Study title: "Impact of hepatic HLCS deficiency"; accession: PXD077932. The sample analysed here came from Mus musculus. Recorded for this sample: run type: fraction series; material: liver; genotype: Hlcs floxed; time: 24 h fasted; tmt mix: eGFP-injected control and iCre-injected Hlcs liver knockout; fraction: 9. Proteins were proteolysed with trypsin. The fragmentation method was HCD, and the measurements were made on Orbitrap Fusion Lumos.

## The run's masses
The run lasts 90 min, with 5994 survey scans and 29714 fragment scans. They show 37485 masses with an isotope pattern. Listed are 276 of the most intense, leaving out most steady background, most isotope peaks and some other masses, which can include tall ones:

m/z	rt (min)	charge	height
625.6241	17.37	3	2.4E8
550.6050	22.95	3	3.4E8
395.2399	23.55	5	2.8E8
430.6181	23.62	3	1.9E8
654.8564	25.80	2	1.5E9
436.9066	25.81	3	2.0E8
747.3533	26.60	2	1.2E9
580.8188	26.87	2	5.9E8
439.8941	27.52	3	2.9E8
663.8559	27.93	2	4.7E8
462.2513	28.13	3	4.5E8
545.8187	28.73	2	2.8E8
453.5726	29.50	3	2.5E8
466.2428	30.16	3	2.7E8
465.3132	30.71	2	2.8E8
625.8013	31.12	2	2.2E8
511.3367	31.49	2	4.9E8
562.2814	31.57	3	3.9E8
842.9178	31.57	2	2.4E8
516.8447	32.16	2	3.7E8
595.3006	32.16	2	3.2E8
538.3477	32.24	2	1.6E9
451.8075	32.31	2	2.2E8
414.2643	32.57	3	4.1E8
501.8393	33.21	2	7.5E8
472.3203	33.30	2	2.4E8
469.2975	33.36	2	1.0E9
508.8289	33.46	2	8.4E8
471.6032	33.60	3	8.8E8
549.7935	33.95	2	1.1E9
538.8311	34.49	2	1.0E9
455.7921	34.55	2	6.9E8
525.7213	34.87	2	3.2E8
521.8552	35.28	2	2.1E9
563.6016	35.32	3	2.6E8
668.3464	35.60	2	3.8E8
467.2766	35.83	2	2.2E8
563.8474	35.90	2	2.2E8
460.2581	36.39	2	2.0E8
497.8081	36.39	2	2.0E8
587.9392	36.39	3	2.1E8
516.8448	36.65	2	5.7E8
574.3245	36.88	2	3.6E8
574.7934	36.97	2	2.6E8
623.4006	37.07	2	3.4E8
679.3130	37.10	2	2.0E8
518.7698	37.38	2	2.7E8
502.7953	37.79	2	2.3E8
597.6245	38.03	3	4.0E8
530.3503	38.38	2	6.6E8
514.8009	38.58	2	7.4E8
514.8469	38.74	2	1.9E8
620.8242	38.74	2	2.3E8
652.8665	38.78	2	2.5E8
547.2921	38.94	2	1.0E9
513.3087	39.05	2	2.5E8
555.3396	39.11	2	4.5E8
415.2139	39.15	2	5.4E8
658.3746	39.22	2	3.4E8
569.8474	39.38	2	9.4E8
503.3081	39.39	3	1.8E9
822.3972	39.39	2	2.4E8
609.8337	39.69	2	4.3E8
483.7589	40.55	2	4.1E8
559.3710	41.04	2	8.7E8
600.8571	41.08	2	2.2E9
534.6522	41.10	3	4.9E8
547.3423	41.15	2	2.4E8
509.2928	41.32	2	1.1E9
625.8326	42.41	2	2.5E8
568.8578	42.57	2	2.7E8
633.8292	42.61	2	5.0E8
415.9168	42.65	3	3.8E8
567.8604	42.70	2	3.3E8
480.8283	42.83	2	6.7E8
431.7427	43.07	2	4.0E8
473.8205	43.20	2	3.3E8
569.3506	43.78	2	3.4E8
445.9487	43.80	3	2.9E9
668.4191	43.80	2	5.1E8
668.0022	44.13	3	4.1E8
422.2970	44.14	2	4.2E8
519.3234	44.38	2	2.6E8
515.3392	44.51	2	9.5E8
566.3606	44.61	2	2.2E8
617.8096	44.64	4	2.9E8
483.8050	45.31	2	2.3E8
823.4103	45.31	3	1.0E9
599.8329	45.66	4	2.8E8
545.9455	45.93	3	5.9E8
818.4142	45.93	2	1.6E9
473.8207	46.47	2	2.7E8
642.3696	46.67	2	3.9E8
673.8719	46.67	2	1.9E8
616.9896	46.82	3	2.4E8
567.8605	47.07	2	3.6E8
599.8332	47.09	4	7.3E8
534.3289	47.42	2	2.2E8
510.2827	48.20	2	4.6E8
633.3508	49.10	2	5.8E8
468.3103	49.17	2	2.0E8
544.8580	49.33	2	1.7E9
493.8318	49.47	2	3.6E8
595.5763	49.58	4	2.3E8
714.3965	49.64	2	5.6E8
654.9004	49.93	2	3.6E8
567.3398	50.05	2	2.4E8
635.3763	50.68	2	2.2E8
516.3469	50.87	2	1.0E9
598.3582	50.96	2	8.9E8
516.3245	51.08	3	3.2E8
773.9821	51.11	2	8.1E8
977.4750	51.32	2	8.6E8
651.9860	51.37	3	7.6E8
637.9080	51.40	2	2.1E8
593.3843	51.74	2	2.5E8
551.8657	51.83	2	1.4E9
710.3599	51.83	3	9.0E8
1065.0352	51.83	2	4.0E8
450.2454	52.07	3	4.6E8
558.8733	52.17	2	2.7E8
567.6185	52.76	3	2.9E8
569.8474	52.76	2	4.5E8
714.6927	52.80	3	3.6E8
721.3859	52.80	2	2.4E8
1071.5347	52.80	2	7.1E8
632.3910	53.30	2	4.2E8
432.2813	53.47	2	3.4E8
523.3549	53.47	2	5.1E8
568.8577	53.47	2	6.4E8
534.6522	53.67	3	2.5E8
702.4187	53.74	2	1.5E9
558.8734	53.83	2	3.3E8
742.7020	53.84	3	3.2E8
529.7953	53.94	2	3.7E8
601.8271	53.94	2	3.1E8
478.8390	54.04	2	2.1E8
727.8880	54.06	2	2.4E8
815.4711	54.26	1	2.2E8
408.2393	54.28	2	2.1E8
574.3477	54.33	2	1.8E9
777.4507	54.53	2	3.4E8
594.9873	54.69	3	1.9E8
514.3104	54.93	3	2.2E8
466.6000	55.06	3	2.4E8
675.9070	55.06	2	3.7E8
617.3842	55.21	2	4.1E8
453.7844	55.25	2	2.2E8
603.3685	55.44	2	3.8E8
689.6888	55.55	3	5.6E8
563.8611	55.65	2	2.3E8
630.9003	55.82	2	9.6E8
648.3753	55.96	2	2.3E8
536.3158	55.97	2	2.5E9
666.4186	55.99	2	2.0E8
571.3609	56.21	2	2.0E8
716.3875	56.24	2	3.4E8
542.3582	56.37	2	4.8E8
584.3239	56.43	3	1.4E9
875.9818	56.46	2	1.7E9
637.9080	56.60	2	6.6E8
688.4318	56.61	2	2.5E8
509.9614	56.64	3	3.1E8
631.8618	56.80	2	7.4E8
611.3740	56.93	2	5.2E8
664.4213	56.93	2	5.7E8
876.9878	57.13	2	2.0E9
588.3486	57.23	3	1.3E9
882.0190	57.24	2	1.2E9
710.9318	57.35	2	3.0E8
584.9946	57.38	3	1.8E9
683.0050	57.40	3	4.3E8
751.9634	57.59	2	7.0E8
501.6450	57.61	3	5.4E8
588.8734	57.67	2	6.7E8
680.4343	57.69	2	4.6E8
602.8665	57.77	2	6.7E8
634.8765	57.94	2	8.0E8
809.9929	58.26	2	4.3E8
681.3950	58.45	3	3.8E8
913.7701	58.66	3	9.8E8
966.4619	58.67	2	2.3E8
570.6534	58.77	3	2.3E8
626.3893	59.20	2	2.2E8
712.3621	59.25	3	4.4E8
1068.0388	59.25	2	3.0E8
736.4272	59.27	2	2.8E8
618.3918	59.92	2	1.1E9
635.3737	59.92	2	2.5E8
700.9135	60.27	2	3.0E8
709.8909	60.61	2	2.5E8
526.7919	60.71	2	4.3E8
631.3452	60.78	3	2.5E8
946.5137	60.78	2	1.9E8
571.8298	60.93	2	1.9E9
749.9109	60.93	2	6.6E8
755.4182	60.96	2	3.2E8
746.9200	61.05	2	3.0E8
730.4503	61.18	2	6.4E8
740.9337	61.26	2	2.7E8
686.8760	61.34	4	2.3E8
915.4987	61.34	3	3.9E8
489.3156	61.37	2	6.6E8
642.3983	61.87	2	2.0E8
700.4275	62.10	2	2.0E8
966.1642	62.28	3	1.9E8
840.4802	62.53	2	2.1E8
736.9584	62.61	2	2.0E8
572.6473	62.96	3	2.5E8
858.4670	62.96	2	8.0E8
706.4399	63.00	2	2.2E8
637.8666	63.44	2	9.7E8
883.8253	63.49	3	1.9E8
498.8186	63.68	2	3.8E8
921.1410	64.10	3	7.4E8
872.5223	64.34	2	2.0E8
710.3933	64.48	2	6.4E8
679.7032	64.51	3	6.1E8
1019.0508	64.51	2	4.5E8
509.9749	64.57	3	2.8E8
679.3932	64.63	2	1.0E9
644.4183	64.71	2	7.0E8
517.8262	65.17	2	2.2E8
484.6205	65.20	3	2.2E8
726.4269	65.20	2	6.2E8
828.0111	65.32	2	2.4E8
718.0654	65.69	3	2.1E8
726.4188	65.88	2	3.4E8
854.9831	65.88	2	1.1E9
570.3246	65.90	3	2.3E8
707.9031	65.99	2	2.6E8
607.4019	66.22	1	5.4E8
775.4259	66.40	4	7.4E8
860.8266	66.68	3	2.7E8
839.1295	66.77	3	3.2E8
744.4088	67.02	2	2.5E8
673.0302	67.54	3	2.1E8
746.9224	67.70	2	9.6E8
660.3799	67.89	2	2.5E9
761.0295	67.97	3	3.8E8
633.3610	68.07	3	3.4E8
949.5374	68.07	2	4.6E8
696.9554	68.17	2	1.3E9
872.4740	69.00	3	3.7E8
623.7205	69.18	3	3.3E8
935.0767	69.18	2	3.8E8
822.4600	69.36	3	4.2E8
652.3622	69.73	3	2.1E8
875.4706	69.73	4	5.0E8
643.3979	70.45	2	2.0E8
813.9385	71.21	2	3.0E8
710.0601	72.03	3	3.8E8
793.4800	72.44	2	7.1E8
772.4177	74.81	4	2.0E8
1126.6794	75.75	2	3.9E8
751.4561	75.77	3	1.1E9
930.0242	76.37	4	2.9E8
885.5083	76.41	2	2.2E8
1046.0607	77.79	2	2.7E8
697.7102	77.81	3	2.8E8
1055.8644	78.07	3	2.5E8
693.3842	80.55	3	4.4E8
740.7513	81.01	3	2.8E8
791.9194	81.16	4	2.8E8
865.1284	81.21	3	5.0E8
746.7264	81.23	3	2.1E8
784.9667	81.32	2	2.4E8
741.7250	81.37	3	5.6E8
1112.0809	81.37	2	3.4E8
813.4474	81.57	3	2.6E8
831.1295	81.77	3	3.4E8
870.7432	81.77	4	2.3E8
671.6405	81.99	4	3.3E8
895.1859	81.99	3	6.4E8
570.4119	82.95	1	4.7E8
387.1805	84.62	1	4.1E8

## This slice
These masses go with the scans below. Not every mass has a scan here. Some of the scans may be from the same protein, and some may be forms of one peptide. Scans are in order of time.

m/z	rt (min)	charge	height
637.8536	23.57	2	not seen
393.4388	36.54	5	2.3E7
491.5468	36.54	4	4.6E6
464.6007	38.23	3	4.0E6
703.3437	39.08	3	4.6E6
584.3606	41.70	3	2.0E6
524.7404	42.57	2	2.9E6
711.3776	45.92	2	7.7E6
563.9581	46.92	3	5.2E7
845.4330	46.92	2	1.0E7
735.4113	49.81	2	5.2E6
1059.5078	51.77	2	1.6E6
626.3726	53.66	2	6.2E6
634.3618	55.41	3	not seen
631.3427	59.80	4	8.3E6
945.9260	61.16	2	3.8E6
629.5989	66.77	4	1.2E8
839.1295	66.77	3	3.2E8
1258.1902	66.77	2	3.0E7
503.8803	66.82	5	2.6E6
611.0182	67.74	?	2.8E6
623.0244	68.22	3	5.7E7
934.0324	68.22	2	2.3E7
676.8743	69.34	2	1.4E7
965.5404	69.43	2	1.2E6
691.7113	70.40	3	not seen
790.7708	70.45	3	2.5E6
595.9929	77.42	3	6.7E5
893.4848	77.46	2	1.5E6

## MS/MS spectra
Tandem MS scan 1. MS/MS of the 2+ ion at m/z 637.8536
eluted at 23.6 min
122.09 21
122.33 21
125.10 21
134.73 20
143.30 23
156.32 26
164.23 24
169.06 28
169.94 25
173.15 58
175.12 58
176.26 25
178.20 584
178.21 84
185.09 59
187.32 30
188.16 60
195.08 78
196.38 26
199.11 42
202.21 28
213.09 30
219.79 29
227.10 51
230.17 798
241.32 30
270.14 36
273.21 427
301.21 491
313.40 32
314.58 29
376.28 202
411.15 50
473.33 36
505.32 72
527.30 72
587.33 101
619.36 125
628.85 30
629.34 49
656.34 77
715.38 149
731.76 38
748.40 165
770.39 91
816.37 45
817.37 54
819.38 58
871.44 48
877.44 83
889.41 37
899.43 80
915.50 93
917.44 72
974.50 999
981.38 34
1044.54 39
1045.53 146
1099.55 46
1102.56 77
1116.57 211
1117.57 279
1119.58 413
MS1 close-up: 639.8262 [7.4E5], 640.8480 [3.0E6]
Rank 1: [+229.1629]-APEENEK[+229.1629] (confidence 0.99)
From: Ig delta chain C region membrane-bound form (P01882)
Peak identities:
ion	m/z
y6	974.50
cleaved tag	230.17
b1	301.21
a1	273.21
y1	376.28
y4	748.40
y3	619.36
b5	770.39
y5	877.44
b6	899.43
b4	656.34
y2	505.32
b3	527.30
int PE	227.10
precursor-NH3++	629.34
a6	871.44
int PE-CO	199.11
precursor-H2O++	628.85

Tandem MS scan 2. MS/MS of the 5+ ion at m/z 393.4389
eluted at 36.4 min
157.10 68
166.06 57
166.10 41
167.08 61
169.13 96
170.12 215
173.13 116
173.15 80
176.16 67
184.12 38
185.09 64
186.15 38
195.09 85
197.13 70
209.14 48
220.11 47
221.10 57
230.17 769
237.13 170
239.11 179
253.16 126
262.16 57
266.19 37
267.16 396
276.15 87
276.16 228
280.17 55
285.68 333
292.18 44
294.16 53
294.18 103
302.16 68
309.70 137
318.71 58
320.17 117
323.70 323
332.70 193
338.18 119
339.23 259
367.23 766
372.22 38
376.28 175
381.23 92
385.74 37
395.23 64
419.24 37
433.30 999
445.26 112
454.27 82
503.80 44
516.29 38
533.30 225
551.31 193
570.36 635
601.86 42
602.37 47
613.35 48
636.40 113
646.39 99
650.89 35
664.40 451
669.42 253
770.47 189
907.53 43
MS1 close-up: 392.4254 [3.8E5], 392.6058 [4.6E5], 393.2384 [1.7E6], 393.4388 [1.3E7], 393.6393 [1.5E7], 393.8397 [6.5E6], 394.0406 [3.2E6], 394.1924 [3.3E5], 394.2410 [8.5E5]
Rank 1: [+229.1629]-HPSLPPVVHTVHGK[+229.1629] (confidence 0.99)
From: Liver carboxylesterase 1 (Ces1, Q8VCC2)
Peak identities:
ion	m/z
y2	433.30
cleaved tag	230.17
b1	367.23
y3	570.36
b4	664.40
b3-H2O++	267.16
y3++	285.68
b4-H2O++	323.70
a1	339.23
y4	669.42
b3++	276.16
b3-H2O	533.30
b3	551.31
b4++	332.70
y5	770.47
int HT	239.11
y1	376.28
int VH	237.13
int VHT	338.18
int VHT-H2O	320.17
a4	636.40
y6-H2O++	445.26
int PPV	294.18
b4-H2O	646.39
int PV-CO	169.13
b5++	381.23
int HG	195.09
y6++	454.27
int PV	197.13
int PS-CO	157.10
int PSLP	395.23
int PS	185.09
int PS-H2O	167.08
int HT-H2O	221.10
int VHG	294.16
int VH-CO	209.14
y9++ isotope	602.37
y7++	503.80
y6	907.53
y9++	601.86
b1++	184.12
b5-H2O++	372.22
y5++	385.74

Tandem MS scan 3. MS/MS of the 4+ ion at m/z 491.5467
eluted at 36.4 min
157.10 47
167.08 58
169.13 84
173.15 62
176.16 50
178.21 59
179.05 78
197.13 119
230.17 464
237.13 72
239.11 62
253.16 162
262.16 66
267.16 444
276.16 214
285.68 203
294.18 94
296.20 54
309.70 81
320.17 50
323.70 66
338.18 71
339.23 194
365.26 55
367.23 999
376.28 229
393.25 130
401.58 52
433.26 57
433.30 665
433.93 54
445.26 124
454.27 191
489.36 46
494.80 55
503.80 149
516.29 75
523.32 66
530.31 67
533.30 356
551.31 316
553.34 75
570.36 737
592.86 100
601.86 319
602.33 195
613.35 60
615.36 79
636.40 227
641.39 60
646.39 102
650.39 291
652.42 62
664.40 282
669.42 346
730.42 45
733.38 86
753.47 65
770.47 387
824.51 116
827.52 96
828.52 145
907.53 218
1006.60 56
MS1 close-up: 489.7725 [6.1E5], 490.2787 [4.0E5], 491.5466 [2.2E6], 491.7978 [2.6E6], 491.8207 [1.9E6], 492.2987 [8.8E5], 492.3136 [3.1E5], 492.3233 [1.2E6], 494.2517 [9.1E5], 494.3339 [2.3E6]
The same neutral mass as scan 2, in a different charge state and at about the same time. Shared peaks include that scan's y3, y3++, y4, y5, y6, y6++, y7++ and y9++.
Rank 1: [+229.1629]-HPSLPPVVHTVHGK[+229.1629] (confidence 0.99)
From: Liver carboxylesterase 1 (Ces1, Q8VCC2)
Peak identities:
ion	m/z
b1	367.23
y3	570.36
y2	433.30
cleaved tag	230.17
b3-H2O++	267.16
y5	770.47
b3-H2O	533.30
y4	669.42
y9++	601.86
b3	551.31
y10++	650.39
b4	664.40
y1	376.28
a4	636.40
y6	907.53
b3++	276.16
y3++	285.68
a1	339.23
y6++	454.27
y7++	503.80
int PPVV	393.25
y6-H2O++	445.26
int PV	197.13
b4-H2O	646.39
y9-H2O++	592.86
int PPV	294.18
int PV-CO	169.13
y8++	553.34
int VH	237.13
int VHT	338.18
int PPVVH	530.31
a3	523.32
b4-H2O++	323.70
int HT	239.11
y10-H2O++	641.39
int PVVH	433.26
y7	1006.60
y7-H2O++	494.80
int PVV	296.20
y10+++	433.93
y9+++	401.58
int VHT-H2O	320.17

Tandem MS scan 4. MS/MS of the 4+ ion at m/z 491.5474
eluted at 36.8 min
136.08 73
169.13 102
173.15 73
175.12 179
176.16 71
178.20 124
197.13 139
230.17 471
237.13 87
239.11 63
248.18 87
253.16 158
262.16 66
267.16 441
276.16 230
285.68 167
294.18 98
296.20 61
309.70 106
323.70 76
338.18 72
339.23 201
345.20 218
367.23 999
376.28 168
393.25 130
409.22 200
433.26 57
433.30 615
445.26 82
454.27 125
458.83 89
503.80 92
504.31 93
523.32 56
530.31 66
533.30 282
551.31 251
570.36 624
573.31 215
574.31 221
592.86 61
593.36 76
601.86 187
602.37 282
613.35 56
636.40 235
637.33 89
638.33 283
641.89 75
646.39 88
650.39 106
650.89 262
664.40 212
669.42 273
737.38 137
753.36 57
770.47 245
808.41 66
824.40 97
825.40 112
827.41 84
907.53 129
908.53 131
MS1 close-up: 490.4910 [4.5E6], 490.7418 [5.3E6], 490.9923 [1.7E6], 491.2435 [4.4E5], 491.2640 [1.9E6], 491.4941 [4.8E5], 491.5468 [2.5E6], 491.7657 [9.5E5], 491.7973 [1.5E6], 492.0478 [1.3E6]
Same neutral mass as scan 2, at another charge and at about the same time. The peaks in common include scan 2's y3, y3++, y4, y5, y6, y6++, y7++ and y9++.
Rank 1: [+229.1629]-HPSLPPVVHTVHGK[+229.1629] (confidence 0.99)
From: Liver carboxylesterase 1 (Ces1, Q8VCC2)
Peak identities:
ion	m/z
b1	367.23
y3	570.36
y2	433.30
cleaved tag	230.17
b3-H2O++	267.16
b3-H2O	533.30
y4	669.42
b3	551.31
y5	770.47
a4	636.40
b3++	276.16
b4	664.40
a1	339.23
y9++	601.86
y1	376.28
y3++	285.68
int PV	197.13
y6 isotope	908.53
int PPVV	393.25
y6	907.53
y6++	454.27
y10++	650.39
int PV-CO	169.13
int PPV	294.18
y7++ isotope	504.31
y7++	503.80
b4-H2O	646.39
int VH	237.13
y6-H2O++	445.26
y9-H2O++ isotope	593.36
b4-H2O++	323.70
int VHT	338.18
int PPVVH	530.31
int HT	239.11
int PVV	296.20
y9-H2O++	592.86
int PVVH	433.26
a3	523.32

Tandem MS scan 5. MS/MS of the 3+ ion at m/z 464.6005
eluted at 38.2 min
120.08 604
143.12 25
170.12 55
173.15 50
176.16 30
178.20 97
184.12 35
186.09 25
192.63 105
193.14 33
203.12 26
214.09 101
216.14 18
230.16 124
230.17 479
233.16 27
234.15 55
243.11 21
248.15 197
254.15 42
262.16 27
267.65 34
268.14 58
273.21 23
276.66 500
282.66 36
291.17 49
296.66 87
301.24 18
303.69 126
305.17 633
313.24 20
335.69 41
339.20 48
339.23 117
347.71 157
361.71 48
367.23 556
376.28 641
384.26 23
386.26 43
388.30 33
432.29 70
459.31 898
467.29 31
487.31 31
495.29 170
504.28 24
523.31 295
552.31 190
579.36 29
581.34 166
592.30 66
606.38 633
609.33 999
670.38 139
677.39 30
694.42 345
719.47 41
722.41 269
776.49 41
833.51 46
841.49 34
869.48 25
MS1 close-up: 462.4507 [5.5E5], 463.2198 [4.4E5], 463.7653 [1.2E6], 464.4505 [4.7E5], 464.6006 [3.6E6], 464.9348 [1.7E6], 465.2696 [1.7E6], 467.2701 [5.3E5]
Rank 1: [+229.1629]-HQGGLFM[+15.9949]K[+229.1629] (confidence 0.99)
From: Cytidine monophosphate-N-acetylneuraminic acid hydroxylase (Cmah, Q61419)
Peak identities:
ion	m/z
b4	609.33
y2-CH4SO	459.31
y1	376.28
b4++	305.17
y3-CH4SO	606.38
immonium F	120.08
b1	367.23
b3++	276.66
cleaved tag	230.17
a5	694.42
y2	523.31
b5	722.41
b2++	248.15
b3	552.31
b2	495.29
a4	581.34
y3	670.38
y3-CH4SO++	303.69
y2-CH4SO++	230.16
a1	339.23
b4-NH3++	296.66
b4-NH3	592.30
b3-NH3++	268.14
b5++	361.71
y6-CH4SO	833.51
y5-CH4SO	776.49
y3++	335.69
y4-CH4SO	719.47
b1++	184.12
a6	841.49
b3-H2O++	267.65
a2	467.29
y2++	262.16
b6	869.48
int QG	186.09
int QGG	243.11

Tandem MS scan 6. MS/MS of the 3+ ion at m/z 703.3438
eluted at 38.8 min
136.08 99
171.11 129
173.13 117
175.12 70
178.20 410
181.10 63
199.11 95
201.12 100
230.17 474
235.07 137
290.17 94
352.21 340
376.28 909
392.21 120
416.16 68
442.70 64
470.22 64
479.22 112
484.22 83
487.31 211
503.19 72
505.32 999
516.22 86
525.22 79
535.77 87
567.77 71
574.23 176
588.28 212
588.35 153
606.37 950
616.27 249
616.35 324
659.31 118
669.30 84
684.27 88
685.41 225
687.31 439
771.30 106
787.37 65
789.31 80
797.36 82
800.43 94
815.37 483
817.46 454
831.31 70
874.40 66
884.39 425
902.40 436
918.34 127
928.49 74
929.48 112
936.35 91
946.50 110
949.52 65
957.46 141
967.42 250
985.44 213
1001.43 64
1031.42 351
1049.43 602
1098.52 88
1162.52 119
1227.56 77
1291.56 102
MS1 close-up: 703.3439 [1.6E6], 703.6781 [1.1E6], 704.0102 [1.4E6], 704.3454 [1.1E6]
Rank 1: LSYDHAQSM[+15.9949]IENPTEK[+229.1629] (confidence 0.99)
From: DIS3-like exonuclease 2 (Dis3l2, Q8CI75)
Peak identities:
ion	m/z
y2	505.32
y3	606.37
y1	376.28
b9	1049.43
b7	815.37
cleaved tag	230.17
y5	817.46
b6	687.31
b8	902.40
b8-H2O	884.39
b9-H2O	1031.42
y4++	352.21
b5	616.27
y4-H2O	685.41
b9-CH4SO	985.44
a5	588.28
y2-H2O	487.31
y3-H2O	588.35
int SM[+15.9949]	235.07
int PT-CO	171.11
b10	1162.52
a6	659.31
a2	173.13
y6-NH3	929.48
y6	946.50
b11	1291.56
b2	201.12
immonium Y	136.08
int PT	199.11
y5-NH3	800.43
b10-CH4SO	1098.52
b9-H2O++	516.22
b6-H2O	669.30
b7-H2O	797.36
b9++	525.22
b11-CH4SO	1227.56
y6-H2O	928.49
int SYDH	503.19
int YDH	416.16
a8	874.40
a7	787.37
b8-H2O++	442.70
int PT-H2O	181.10

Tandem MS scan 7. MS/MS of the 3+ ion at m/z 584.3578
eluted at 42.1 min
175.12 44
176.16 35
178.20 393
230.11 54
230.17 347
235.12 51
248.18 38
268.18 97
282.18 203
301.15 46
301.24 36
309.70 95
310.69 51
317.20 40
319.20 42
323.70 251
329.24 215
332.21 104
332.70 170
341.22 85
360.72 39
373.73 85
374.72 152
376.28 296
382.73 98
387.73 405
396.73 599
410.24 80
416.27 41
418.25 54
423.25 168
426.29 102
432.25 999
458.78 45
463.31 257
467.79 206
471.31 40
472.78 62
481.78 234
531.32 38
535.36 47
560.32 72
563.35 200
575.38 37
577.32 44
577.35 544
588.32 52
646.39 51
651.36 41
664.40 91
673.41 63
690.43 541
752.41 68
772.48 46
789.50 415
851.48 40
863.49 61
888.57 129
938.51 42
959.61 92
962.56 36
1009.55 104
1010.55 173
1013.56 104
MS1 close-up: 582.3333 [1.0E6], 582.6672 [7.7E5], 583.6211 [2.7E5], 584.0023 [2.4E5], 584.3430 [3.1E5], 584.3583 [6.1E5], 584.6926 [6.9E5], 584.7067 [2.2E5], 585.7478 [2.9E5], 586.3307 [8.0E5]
Rank 1: [+229.1629]-VPHTQAVVLNSK[+229.1629] (confidence 0.99)
From: Phosphatidylinositol 4-kinase beta (Pi4kb, Q8BKC8)
Peak identities:
ion	m/z
b6++	432.25
b5++	396.73
y3	577.35
y4	690.43
y5	789.50
b5-H2O++	387.73
cleaved tag	230.17
y1	376.28
y2	463.31
b4-H2O++	323.70
b7++	481.78
b1	329.24
b3++	282.18
b3	563.35
b4++	332.70
b6-H2O++	423.25
y6	888.57
b2	426.29
y7	959.61
b4	664.40
y3-NH3	560.32
y4-NH3	673.41
b7-H2O++	472.78
b6	863.49
int TQ	230.11
b4-H2O	646.39
int PH	235.12
a3	535.36
int TQA	301.15
y5-NH3	772.48
b8++	531.32
b7	962.56
a1	301.24

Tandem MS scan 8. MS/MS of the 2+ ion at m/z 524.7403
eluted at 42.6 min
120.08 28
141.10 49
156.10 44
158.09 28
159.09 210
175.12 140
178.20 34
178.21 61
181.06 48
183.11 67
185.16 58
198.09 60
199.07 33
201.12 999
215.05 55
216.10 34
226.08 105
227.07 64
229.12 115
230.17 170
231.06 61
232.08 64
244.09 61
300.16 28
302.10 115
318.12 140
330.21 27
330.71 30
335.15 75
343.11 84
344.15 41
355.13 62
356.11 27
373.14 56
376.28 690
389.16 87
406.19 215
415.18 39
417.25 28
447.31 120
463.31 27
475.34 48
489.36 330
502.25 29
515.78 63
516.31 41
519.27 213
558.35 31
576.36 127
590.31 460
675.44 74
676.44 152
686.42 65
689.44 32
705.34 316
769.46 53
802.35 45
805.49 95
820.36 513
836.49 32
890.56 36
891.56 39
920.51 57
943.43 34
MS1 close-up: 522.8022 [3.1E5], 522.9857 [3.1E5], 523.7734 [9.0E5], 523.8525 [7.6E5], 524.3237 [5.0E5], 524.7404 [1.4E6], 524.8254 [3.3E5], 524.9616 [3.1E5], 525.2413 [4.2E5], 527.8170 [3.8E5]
Rank 1: DLDDALAC[+57.0215]R (confidence 0.99)
From: DIS3-like exonuclease 2 (Dis3l2, Q8CI75)
Peak identities:
ion	m/z
a2	201.12
y7	820.36
y5	590.31
y6	705.34
y3	406.19
y4	519.27
y1	175.12
y2-NH3	318.12
b2	229.12
int DDA	302.10
y3-NH3	389.16
y2	335.15
int AC[+57.0215]	232.08
int DD	231.06
y7-H2O	802.35
b3	344.15
int LDDA	415.18
y4-NH3	502.25
y1-NH3	158.09
int DAL	300.16

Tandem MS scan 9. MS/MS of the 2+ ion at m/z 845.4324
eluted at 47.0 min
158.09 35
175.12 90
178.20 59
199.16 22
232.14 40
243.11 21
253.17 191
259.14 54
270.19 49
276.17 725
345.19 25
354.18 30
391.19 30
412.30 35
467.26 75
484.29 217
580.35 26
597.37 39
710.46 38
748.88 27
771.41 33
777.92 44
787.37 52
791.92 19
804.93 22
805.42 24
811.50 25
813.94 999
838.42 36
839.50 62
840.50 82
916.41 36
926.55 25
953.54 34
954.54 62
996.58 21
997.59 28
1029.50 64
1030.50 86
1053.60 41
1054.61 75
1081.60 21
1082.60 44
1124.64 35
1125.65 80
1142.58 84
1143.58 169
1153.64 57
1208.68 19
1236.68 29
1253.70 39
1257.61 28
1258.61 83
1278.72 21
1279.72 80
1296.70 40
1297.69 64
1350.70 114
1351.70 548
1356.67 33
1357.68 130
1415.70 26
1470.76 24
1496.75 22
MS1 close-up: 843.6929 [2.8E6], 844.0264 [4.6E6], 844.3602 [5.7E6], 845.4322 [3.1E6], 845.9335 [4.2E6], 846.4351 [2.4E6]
Rank 1: IRVDILENQAM[+15.9949]DTR (confidence 0.99)
From: Glutathione S-transferase Mu 2 (Gstm2, P15626)
Peak identities:
ion	m/z
y2	276.17
b4	484.29
b2-NH3	253.17
b12-CH4SO	1350.70
y1	175.12
y10-CH4SO	1142.58
b4-NH3	467.26
y9-CH4SO	1029.50
b7	839.50
y2-NH3	259.14
y7-CH4SO	787.37
b2	270.19
a9	1053.60
b5	597.37
b6	710.46
y8-CH4SO	916.41
y1-NH3	158.09
b8	953.54
y12-CH4SO	1356.67
y3	391.19
y11-CH4SO	1257.61
b5-NH3	580.35
a7	811.50
b9	1081.60

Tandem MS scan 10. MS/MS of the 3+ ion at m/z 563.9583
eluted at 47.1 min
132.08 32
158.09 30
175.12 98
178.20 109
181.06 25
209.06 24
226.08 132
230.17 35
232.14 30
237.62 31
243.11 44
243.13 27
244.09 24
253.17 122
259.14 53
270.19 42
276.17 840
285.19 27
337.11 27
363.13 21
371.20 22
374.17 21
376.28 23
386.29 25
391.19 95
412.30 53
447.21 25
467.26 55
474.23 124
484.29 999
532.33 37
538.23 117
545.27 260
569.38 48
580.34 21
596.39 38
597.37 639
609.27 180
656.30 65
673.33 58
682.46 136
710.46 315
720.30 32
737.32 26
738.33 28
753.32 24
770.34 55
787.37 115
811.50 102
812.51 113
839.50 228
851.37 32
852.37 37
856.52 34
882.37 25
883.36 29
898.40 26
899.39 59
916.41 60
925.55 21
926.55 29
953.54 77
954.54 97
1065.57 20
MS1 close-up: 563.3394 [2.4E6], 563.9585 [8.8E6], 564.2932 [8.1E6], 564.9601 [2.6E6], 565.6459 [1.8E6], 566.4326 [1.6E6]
The same neutral mass as scan 9, in a different charge state and at about the same time. Recurring here: scan 9's b4, b5, b6, b7, b8, y1, y2 and y3.
Rank 1: IRVDILENQAM[+15.9949]DTR (confidence 0.99)
From: Glutathione S-transferase Mu 2 (Gstm2, P15626)
Peak identities:
ion	m/z
b4	484.29
y2	276.17
b5	597.37
b6	710.46
y5-CH4SO	545.27
b7	839.50
y5	609.27
a6	682.46
int EN-H2O	226.08
y12+++	474.23
b2-NH3	253.17
y4	538.23
y7-CH4SO	787.37
a7	811.50
y1	175.12
y3	391.19
b8	953.54
y8-CH4SO	916.41
y6-CH4SO	673.33
b4-NH3	467.26
y2-NH3	259.14
a5	569.38
int NQ	243.11
b2	270.19
y6-NH3	720.30
y7	851.37
y1-NH3	158.09
int LE	243.13
y6	737.32
int EN	244.09
int RVD	371.20
y3-NH3	374.17
b5-NH3	580.34
a8	925.55

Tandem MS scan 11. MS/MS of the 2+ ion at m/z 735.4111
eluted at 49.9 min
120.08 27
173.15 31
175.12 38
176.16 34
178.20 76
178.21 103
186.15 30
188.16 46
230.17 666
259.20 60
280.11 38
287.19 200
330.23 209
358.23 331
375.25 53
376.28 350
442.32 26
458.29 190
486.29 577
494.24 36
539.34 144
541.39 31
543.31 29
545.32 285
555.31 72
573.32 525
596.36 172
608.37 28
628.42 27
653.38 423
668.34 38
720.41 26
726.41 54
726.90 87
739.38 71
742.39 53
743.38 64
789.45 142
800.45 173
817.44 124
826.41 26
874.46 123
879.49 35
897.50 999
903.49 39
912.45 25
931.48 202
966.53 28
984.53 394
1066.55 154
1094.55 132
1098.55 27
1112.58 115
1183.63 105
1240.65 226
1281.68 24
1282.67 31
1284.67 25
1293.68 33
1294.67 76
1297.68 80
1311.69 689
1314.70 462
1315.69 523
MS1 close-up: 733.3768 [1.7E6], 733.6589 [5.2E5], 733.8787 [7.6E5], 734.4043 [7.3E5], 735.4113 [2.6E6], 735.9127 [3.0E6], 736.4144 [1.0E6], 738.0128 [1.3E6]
Rank 1: [+229.1629]-GAQSPFGGYK[+229.1629] (confidence 0.99)
From: Aldehyde dehydrogenase, mitochondrial (Aldh2, P47738)
Peak identities:
ion	m/z
y6	897.50
cleaved tag	230.17
b3	486.29
b4	573.32
y4	653.38
y7	984.53
y1	376.28
b2	358.23
a4	545.32
a2	330.23
b8	931.48
b1	287.19
a3	458.29
y5	800.45
y3	596.36
a9	1066.55
y2	539.34
a6	789.45
b9	1094.55
b6	817.44
b7	874.46
y9	1183.63
precursor-NH3++	726.90
b4-H2O	555.31
a1	259.20
precursor-H2O++	726.41
a8	903.49
y7-H2O	966.53
immonium F	120.08

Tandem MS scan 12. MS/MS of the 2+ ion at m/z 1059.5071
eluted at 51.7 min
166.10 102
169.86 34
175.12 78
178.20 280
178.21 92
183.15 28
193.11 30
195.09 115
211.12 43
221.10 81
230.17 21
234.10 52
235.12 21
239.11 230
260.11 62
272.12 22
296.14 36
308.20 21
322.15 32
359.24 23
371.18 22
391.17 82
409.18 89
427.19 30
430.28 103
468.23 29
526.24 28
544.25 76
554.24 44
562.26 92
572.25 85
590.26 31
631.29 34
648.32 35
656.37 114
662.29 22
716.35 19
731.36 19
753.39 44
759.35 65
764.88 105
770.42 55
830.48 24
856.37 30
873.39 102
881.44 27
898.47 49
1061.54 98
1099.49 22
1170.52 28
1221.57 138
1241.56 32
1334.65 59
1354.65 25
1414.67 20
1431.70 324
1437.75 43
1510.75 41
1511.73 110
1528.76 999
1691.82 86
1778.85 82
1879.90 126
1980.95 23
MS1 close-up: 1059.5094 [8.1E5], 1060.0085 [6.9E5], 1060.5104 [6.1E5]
Rank 1: HTTSYPPLC[+57.0215]YQNPEAALR (confidence 0.99)
From: Liver carboxylesterase 1 (Ces1, Q8VCC2)
Peak identities:
ion	m/z
y13	1528.76
y12	1431.70
b2	239.11
y10	1221.57
y16	1879.90
y6	656.37
y13-NH3	1511.73
y13++	764.88
y4	430.28
y9	1061.54
a5	562.26
b4-H2O	409.18
y14	1691.82
b5-H2O	572.25
y15	1778.85
b2-H2O	221.10
y1	175.12
int PPLC[+57.0215]YQ	759.35
y11	1334.65
y7	770.42
y8	898.47
y7-NH3	753.39
a2	211.12
y13-H2O	1510.75
int PPLC[+57.0215]Y	631.29
b3-H2O	322.15
b5	590.26
b4	427.19
int PPLC[+57.0215]	468.23
y8-NH3	881.44
y3	359.24
y17	1980.95
int PLC[+57.0215]YQ	662.29
int EAA	272.12
int PLC[+57.0215]	371.18
int PPL	308.20
y12-NH3	1414.67
y12++	716.35

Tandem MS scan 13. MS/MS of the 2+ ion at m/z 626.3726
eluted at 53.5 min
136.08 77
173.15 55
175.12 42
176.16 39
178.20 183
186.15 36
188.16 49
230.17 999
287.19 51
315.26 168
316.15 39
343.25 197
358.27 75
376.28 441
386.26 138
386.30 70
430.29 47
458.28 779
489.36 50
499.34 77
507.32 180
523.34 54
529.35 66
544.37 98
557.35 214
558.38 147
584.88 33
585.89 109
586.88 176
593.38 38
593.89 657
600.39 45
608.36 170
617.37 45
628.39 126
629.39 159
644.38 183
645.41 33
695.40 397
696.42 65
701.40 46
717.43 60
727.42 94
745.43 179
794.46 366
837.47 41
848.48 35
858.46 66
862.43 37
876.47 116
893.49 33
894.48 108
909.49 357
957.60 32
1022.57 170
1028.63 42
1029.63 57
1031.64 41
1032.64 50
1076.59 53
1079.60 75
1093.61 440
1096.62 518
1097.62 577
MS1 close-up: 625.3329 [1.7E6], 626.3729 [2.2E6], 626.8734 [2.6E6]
Rank 1: [+229.1629]-LDVSTMK[+229.1629] (confidence 0.99)
From: Cytidine monophosphate-N-acetylneuraminic acid hydroxylase (Cmah, Q61419)
Peak identities:
ion	m/z
cleaved tag	230.17
b2	458.28
y1	376.28
y4	695.40
y5	794.46
y6	909.49
b3	557.35
b1	343.25
b4	644.38
y2	507.32
b5	745.43
y3	608.36
a1	315.26
b6	876.47
b5-H2O	727.42
y1-H2O	358.27
b6-H2O	858.46
a3	529.35
a5	717.43
a2	430.29
precursor-H2O++	617.37
a6	848.48

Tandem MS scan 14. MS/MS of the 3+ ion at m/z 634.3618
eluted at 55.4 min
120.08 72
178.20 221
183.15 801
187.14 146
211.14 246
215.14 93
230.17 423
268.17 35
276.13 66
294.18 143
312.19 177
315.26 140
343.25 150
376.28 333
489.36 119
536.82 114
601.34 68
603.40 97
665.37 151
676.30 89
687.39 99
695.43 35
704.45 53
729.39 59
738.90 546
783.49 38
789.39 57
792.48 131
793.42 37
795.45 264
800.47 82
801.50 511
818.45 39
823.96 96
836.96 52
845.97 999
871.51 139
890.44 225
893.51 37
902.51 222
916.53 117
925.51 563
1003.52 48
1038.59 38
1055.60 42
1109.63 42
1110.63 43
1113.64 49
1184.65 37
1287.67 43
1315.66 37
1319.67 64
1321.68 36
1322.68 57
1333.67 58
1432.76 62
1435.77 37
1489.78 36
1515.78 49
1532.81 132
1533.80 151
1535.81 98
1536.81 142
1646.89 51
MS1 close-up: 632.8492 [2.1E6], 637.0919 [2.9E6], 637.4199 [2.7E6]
Rank 1: [+229.1629]-LSEQLAHTPTAFK[+229.1629] (confidence 0.80); else other (confidence 0.20)
From: Phosphatidylinositol 4-kinase beta (Pi4kb, Q8BKC8), if the peptide is right
Peak identities:
ion	m/z
cleaved tag	230.17
y1	376.28
b1	343.25
a1	315.26
b6	871.51
y5	792.48
b4	687.39
b5	800.47
immonium F	120.08
y4	695.43

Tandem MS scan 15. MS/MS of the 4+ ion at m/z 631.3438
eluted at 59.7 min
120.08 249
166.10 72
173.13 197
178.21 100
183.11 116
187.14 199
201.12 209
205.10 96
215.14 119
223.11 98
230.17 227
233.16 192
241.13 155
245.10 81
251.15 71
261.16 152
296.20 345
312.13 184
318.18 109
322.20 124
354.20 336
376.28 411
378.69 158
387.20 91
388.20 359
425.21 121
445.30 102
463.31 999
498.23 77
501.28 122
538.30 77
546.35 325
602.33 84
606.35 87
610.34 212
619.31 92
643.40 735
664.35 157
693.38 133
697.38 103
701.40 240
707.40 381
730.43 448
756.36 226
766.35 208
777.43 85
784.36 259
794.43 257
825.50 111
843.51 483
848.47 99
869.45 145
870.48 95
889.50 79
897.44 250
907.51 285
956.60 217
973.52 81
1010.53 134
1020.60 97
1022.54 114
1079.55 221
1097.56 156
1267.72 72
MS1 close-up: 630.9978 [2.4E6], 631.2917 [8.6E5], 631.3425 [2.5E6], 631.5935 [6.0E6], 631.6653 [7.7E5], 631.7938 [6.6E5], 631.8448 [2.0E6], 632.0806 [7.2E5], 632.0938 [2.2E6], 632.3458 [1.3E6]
Rank 1: LSISTPDRGK[+229.1629]EDSSTPVM[+15.9949]K[+229.1629] (confidence 0.80); else other (confidence 0.20)
From: DIS3-like exonuclease 2 (Dis3l2, Q8CI75), if the peptide is right
Peak identities:
ion	m/z
y6-CH4SO	843.51
y1	376.28
b11++	707.40
b3-H2O	296.20
y6	907.51
cleaved tag	230.17
b2	201.12
a2	173.13
b2-H2O	183.11
b8	870.48
y6-H2O	889.50
b10-NH3	1267.72

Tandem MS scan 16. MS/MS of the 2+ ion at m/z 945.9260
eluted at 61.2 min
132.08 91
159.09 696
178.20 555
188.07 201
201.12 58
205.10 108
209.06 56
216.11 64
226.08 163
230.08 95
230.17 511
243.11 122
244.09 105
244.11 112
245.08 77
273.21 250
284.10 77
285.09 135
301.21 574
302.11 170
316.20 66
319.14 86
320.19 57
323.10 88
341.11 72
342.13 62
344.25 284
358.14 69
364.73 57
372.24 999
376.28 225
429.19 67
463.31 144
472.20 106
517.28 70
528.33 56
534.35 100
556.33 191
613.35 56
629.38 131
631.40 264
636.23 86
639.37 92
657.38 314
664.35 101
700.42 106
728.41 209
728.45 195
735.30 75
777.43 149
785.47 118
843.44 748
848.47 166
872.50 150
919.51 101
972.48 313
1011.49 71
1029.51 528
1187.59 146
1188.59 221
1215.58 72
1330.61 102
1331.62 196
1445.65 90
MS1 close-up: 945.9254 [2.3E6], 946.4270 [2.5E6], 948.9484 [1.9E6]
Rank 1: [+229.1629]-AAPSTADEGWDNQNW (confidence 0.99)
From: ADP-ribosylation factor GTPase-activating protein 1 (Arfgap1, Q9EPJ9)
Peak identities:
ion	m/z
b2	372.24
b7	843.44
immonium W	159.09
b1	301.21
b9	1029.51
cleaved tag	230.17
b5	657.38
b8	972.48
a2	344.25
a1	273.21
b6	728.41
b4	556.33
y2-NH3	302.11
a10	1187.59
a5	629.38
int NQ	243.11
int GW	244.11
y1	205.10
int PSTAD	472.20
a6	700.42
b11	1330.61
int DN	230.08
b5-H2O	639.37
y2	319.14
int DE	245.08
b10	1215.58
b9-H2O	1011.49
int DNQ	358.14
y3-H2O	429.19
int GW-CO	216.11
a4	528.33

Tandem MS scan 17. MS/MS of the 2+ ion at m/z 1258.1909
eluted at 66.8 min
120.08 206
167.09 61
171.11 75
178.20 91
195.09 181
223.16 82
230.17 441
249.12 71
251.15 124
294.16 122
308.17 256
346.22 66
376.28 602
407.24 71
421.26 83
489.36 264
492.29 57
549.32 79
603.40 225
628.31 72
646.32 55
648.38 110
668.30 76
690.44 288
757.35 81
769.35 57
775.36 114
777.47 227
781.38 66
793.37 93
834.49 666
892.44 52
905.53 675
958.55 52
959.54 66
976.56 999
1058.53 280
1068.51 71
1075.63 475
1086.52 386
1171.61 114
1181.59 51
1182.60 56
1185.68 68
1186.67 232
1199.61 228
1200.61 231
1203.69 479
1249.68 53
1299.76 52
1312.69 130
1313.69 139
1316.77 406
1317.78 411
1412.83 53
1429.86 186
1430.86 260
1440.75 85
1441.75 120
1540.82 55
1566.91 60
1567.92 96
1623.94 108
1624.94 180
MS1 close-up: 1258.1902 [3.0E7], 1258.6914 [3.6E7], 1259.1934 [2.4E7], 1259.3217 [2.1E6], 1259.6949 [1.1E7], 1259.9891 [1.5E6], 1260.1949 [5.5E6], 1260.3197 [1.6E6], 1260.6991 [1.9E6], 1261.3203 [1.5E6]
Rank 1: VAFTGSTEVGHLIQVAAGSSNLK[+229.1629] (confidence 0.99)
From: Aldehyde dehydrogenase, mitochondrial (Aldh2, P47738)
Peak identities:
ion	m/z
y8	976.56
y7	905.53
y6	834.49
y1	376.28
y10	1203.69
y9	1075.63
cleaved tag	230.17
y11 isotope	1317.78
y11	1316.77
b11	1086.52
y4	690.44
a11	1058.53
y2	489.36
y12 isotope	1430.86
int GHL	308.17
y10-NH3	1186.67
b12 isotope	1200.61
b12	1199.61
y5	777.47
y3	603.40
immonium F	120.08
y12	1429.86
int GH	195.09
y14 isotope	1624.94
b13 isotope	1313.69
b13	1312.69
int HL	251.15
int VGH	294.16
b14 isotope	1441.75
a12	1171.61
b8-H2O	775.36
y14	1623.94
y13 isotope	1567.92
b8	793.37
b14	1440.75
int GHLI	421.26
int HL-CO	223.16
b2	171.11
int VGHL	407.24
int FT	249.12
b11-H2O	1068.51
y10-H2O	1185.68
y8-NH3	959.54
int GH-CO	167.09
y13	1566.91
int HLIQ	492.29
b12-H2O isotope	1182.60
b7-H2O	646.32
precursor-NH3++	1249.68
y12-NH3	1412.83
y8-H2O	958.55
y11-NH3	1299.76
b9	892.44
b12-H2O	1181.59

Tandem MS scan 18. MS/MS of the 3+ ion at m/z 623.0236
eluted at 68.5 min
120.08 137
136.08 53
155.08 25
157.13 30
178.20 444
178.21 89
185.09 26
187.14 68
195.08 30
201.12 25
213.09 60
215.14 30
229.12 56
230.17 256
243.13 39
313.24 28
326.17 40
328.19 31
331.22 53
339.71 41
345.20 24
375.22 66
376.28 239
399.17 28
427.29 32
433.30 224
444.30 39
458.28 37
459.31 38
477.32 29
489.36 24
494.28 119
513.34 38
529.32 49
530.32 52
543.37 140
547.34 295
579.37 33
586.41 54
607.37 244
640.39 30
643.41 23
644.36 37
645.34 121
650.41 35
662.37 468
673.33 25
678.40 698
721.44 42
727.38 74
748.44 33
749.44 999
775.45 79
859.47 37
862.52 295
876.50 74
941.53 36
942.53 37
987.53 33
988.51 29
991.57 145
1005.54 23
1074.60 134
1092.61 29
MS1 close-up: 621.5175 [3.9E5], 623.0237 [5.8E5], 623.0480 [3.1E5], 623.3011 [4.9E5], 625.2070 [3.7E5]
Rank 1: [+229.1629]-TYLAALETLDNGK[+229.1629] (confidence 0.99)
From: Aldehyde dehydrogenase, mitochondrial (Aldh2, P47738)
Peak identities:
ion	m/z
b5	749.44
b4	678.40
y4	662.37
b6	862.52
y3	547.34
cleaved tag	230.17
b3	607.37
y1	376.28
y2	433.30
b7	991.57
b8-H2O	1074.60
y4-NH3	645.34
b2	494.28
y5	775.45
y6	876.50
int TL-CO	187.14
int LD	229.12
b1	331.22
immonium Y	136.08
y3-NH3	530.32
a5	721.44
int LE	243.13
y4-H2O	644.36
y6-NH3	859.47
a4	650.41
a3	579.37
y7-H2O	987.53
int TL	215.14
b8	1092.61
y7-NH3	988.51
int LD-CO	201.12
y7	1005.54

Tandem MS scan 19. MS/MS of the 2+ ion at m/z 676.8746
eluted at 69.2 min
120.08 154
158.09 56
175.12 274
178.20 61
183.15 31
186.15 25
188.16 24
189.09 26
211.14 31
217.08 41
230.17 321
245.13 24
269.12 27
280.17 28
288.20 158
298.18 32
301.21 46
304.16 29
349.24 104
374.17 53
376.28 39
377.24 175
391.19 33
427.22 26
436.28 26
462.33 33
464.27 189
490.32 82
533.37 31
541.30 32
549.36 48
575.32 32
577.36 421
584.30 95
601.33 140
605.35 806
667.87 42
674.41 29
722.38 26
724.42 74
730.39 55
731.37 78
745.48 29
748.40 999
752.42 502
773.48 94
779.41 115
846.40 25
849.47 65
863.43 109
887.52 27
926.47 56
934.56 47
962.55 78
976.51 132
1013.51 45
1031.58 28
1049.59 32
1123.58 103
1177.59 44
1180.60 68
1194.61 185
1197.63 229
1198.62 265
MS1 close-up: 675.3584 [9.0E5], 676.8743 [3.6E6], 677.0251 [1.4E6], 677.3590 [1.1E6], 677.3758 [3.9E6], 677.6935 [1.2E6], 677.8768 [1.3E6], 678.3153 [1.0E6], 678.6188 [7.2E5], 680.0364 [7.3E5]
Rank 1: [+229.1629]-FLDFPLSER (confidence 0.99)
From: Liver carboxylesterase 1 (Ces1, Q8VCC2)
Peak identities:
ion	m/z
y6	748.40
b3	605.35
b4	752.42
a3	577.36
cleaved tag	230.17
y1	175.12
b1	377.24
immonium F	120.08
y5	601.33
y8	976.51
y7	863.43
a1	349.24
y5-NH3	584.30
b2	490.32
b6	962.55
y6-NH3	731.37
a4	724.42
b5	849.47
y1-NH3	158.09
y6-H2O	730.39
y3-NH3	374.17
a6	934.56
precursor-H2O++	667.87
int SE	217.08
y3	391.19
a2	462.33
b7	1049.59
int PLS	298.18
int PL	211.14
int PL-CO	183.15
y2	304.16
int PLS-H2O	280.17
b7-H2O	1031.58
int PLSE	427.22
int SE-CO	189.09
y7-NH3	846.40
int FP	245.13

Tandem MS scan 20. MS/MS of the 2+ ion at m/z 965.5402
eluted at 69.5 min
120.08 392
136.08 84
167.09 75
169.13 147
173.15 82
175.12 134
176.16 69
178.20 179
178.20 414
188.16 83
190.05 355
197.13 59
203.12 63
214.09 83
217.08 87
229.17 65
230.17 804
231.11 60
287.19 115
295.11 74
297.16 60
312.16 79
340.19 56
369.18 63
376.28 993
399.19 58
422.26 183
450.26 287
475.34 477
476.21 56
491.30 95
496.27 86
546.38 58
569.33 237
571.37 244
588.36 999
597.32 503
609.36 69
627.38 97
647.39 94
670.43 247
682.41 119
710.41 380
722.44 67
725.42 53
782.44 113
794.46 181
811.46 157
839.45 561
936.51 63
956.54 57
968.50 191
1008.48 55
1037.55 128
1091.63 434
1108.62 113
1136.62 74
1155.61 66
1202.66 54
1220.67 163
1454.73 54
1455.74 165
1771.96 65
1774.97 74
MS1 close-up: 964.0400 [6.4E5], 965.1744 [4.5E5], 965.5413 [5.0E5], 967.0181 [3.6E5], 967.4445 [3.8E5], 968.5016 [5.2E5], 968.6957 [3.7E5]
Rank 1: [+229.1629]-GYFIQ[+0.9840]PTVFGDVK[+229.1629] (confidence 0.99)
From: Aldehyde dehydrogenase, mitochondrial (Aldh2, P47738)
Peak identities:
ion	m/z
y1	376.28
cleaved tag	230.17
b5	839.45
b3	597.32
y2	475.34
y8	1091.63
immonium F	120.08
b4	710.41
b2	450.26
a3	569.33
a2	422.26
y5	794.46
b11	1455.74
y9	1220.67
a5	811.46
b7	1037.55
a4	682.41
b1	287.19
a8	1108.62
y4	647.39
immonium Y	136.08
b8	1136.62
b6	936.51
precursor-H2O++	956.54
int IQ[+0.9840]P	340.19
y9-H2O	1202.66

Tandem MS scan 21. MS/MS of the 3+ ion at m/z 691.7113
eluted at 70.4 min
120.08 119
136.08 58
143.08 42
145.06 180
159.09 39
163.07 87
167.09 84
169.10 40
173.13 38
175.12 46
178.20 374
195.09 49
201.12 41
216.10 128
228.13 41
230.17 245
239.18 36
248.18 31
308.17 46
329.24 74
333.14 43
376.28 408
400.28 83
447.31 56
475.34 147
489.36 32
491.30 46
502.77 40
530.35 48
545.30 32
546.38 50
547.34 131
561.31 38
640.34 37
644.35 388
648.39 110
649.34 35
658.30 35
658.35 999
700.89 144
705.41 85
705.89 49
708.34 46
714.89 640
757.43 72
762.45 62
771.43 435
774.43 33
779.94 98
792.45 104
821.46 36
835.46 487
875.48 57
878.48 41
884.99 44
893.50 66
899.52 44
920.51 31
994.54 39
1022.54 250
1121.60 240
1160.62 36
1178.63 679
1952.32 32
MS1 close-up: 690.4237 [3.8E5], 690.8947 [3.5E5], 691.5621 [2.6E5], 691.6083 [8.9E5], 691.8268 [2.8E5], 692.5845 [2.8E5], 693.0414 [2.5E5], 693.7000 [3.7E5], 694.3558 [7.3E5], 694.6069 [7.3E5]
Rank 1: [+229.1629]-VAFTGSTEVGHLIQVAAGS (confidence 0.99)
From: Aldehyde dehydrogenase, mitochondrial (Aldh2, P47738)
Peak identities:
ion	m/z
b11++	658.35
b10	1178.63
b12++	714.89
b14++	835.46
b13++	771.43
b8	1022.54
cleaved tag	230.17
b9	1121.60
y2-H2O	145.06
b3	547.34
y3-H2O	216.10
immonium F	120.08
b4	648.39
b6	792.45
y2	163.07
b5	705.41
int GH-CO	167.09
b2	400.28
b1	329.24
b7	893.50
b7-H2O	875.48
b12-H2O++	705.89
int GH	195.09
int GHL	308.17
b15++	884.99
int AA	143.08
y9-NH3	878.48
int QV	228.13
a8	994.54
b10-H2O	1160.62
b11-H2O++	649.34
b6-H2O	774.43
b16++	920.51

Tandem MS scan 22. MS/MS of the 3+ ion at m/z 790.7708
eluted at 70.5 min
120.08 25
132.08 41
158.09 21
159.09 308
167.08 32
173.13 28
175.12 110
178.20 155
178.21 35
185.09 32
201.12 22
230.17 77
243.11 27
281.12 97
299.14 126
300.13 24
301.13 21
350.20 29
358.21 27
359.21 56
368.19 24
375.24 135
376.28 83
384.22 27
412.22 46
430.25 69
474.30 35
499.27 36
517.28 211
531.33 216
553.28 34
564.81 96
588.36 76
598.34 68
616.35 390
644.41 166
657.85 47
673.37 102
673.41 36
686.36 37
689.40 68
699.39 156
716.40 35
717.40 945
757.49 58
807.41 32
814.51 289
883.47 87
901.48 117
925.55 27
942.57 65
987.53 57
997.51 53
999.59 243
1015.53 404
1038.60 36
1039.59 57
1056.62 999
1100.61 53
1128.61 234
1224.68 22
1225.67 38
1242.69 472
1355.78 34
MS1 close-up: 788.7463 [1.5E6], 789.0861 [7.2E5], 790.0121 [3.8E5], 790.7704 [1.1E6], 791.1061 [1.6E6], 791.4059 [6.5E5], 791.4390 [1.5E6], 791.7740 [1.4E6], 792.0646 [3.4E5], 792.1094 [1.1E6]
Rank 1: [+229.1629]-EASVTPSNLWGGQGLLGVSIR (confidence 0.99)
From: Golgi reassembly-stacking protein 2 (Gorasp2, Q99JX3)
Peak identities:
ion	m/z
y11	1056.62
b5	717.40
y12	1242.69
b8	1015.53
b4	616.35
immonium W	159.09
y8	814.51
y10	999.59
b9	1128.61
y5	531.33
b3	517.28
y6	644.41
b5-H2O	699.39
y3	375.24
int PSN	299.14
b7	901.48
y1	175.12
int PSN-H2O	281.12
b7-H2O	883.47
cleaved tag	230.17
a4	588.36
b2	430.25
b4-H2O	598.34
a5	689.40
y9	942.57
y7	757.49
a8	987.53
y11-NH3	1039.59
b1	359.21
a9	1100.61
b8-H2O	997.51
int PSNL	412.22
y12-NH3	1225.67
y11-H2O	1038.60
b3-H2O	499.27
y4	474.30
y13	1355.78
int PS-H2O	167.08
int PS	185.09
int VT-CO	173.13
y9-NH3	925.55
y3-NH3	358.21
int GGQ	243.11
int GGQG	300.13
int VT	201.12
y12-H2O	1224.68
y1-NH3	158.09
int WGG	301.13

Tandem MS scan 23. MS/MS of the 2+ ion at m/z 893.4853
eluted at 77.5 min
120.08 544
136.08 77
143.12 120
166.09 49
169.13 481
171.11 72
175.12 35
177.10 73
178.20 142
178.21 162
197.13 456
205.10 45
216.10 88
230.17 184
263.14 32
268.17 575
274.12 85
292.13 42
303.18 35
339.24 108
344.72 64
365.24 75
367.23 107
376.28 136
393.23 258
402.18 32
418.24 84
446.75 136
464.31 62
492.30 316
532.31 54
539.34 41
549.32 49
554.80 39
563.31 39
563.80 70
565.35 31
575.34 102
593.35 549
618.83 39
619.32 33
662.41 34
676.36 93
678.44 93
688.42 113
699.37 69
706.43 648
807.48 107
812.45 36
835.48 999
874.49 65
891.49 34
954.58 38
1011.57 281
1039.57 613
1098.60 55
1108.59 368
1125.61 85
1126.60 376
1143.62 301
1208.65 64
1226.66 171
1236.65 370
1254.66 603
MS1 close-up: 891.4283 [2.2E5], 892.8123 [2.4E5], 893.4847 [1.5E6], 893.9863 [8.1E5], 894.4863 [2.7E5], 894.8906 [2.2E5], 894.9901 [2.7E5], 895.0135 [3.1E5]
Rank 1: [+229.1629]-YVTLEGFSQPVAVF (confidence 0.99)
From: Liver carboxylesterase 1 (Ces1, Q8VCC2)
Peak identities:
ion	m/z
b5	835.48
b4	706.43
b7	1039.57
b9	1254.66
int PVA	268.17
b3	593.35
immonium F	120.08
int PV-CO	169.13
int PV	197.13
b8	1126.60
b9-H2O	1236.65
b8-H2O	1108.59
b2	492.30
a7	1011.57
b1	393.23
cleaved tag	230.17
a9	1226.66
int VA-CO	143.12
b4-H2O	688.42
a5	807.48
int PVAV	367.23
b3-H2O	575.34
a4	678.44
int SQ	216.10
int GFS-H2O	274.12
immonium Y	136.08
a1	365.24
int GF-CO	177.10
int VA	171.11
b6-H2O	874.49
a2	464.31
a8	1098.60
y5	532.31
y1	166.09
int GF	205.10
int GFS	292.13
a3	565.35

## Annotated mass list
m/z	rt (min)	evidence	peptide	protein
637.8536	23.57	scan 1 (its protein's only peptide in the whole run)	[+229.1629]-APEENEK[+229.1629]	Ig delta chain C region membrane-bound form (P01882) (rests on one peptide)
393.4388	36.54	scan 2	[+229.1629]-HPSLPPVVHTVHGK[+229.1629]	Ces1
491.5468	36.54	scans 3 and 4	[+229.1629]-HPSLPPVVHTVHGK[+229.1629]	Ces1
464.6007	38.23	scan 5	[+229.1629]-HQGGLFM[+15.9949]K[+229.1629]	Cmah
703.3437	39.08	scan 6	LSYDHAQSM[+15.9949]IENPTEK[+229.1629]	Dis3l2
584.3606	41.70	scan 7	[+229.1629]-VPHTQAVVLNSK[+229.1629]	Pi4kb
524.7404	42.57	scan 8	DLDDALAC[+57.0215]R	Dis3l2
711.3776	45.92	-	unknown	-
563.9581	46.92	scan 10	IRVDILENQAM[+15.9949]DTR	Gstm2
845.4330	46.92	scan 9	IRVDILENQAM[+15.9949]DTR	Gstm2
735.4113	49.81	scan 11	[+229.1629]-GAQSPFGGYK[+229.1629]	Aldh2
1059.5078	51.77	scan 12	HTTSYPPLC[+57.0215]YQNPEAALR	Ces1
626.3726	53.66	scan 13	[+229.1629]-LDVSTMK[+229.1629]	Cmah
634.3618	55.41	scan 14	[+229.1629]-LSEQLAHTPTAFK[+229.1629] (uncertain)	Pi4kb, if the peptide is right
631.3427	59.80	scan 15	LSISTPDRGK[+229.1629]EDSSTPVM[+15.9949]K[+229.1629] (uncertain)	Dis3l2, if the peptide is right
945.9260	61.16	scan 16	[+229.1629]-AAPSTADEGWDNQNW	Arfgap1
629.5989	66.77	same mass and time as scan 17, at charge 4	VAFTGSTEVGHLIQVAAGSSNLK[+229.1629]	Aldh2
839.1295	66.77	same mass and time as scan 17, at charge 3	VAFTGSTEVGHLIQVAAGSSNLK[+229.1629]	Aldh2
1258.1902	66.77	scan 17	VAFTGSTEVGHLIQVAAGSSNLK[+229.1629]	Aldh2
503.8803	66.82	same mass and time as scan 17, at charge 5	VAFTGSTEVGHLIQVAAGSSNLK[+229.1629]	Aldh2
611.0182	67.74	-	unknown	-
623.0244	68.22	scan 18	[+229.1629]-TYLAALETLDNGK[+229.1629]	Aldh2
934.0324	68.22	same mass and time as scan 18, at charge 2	[+229.1629]-TYLAALETLDNGK[+229.1629]	Aldh2
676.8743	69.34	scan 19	[+229.1629]-FLDFPLSER	Ces1
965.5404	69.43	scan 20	[+229.1629]-GYFIQ[+0.9840]PTVFGDVK[+229.1629]	Aldh2
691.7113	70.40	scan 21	[+229.1629]-VAFTGSTEVGHLIQVAAGS	Aldh2
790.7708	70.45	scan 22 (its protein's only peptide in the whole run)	[+229.1629]-EASVTPSNLWGGQGLLGVSIR	Gorasp2 (rests on one peptide)
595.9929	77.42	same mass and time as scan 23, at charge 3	[+229.1629]-YVTLEGFSQPVAVF	Ces1
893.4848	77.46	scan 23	[+229.1629]-YVTLEGFSQPVAVF	Ces1

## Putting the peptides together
- Scans 2, 3, 4, 12, 19 and 23: 4 peptides of Liver carboxylesterase 1 (Ces1, Q8VCC2). These scans cover residues 19-32, 37-50, 79-96 and 361-369 of its 565 residues.
- Scans 5 and 13: 2 peptides of Cytidine monophosphate-N-acetylneuraminic acid hydroxylase (Cmah, Q61419). These scans cover residues 56-63 and 82-88 of its 577 residues.
- Scans 6 and 8: 2 peptides of DIS3-like exonuclease 2 (Dis3l2, Q8CI75). These scans cover residues 387-395 and 490-505 of its 870 residues. Scan 15 may belong here too.
- Scans 11, 17, 18, 20 and 21: 5 peptides of Aldehyde dehydrogenase, mitochondrial (Aldh2, P47738). These scans cover residues 119-131, 260-282, 397-409 and 479-488 of its 519 residues.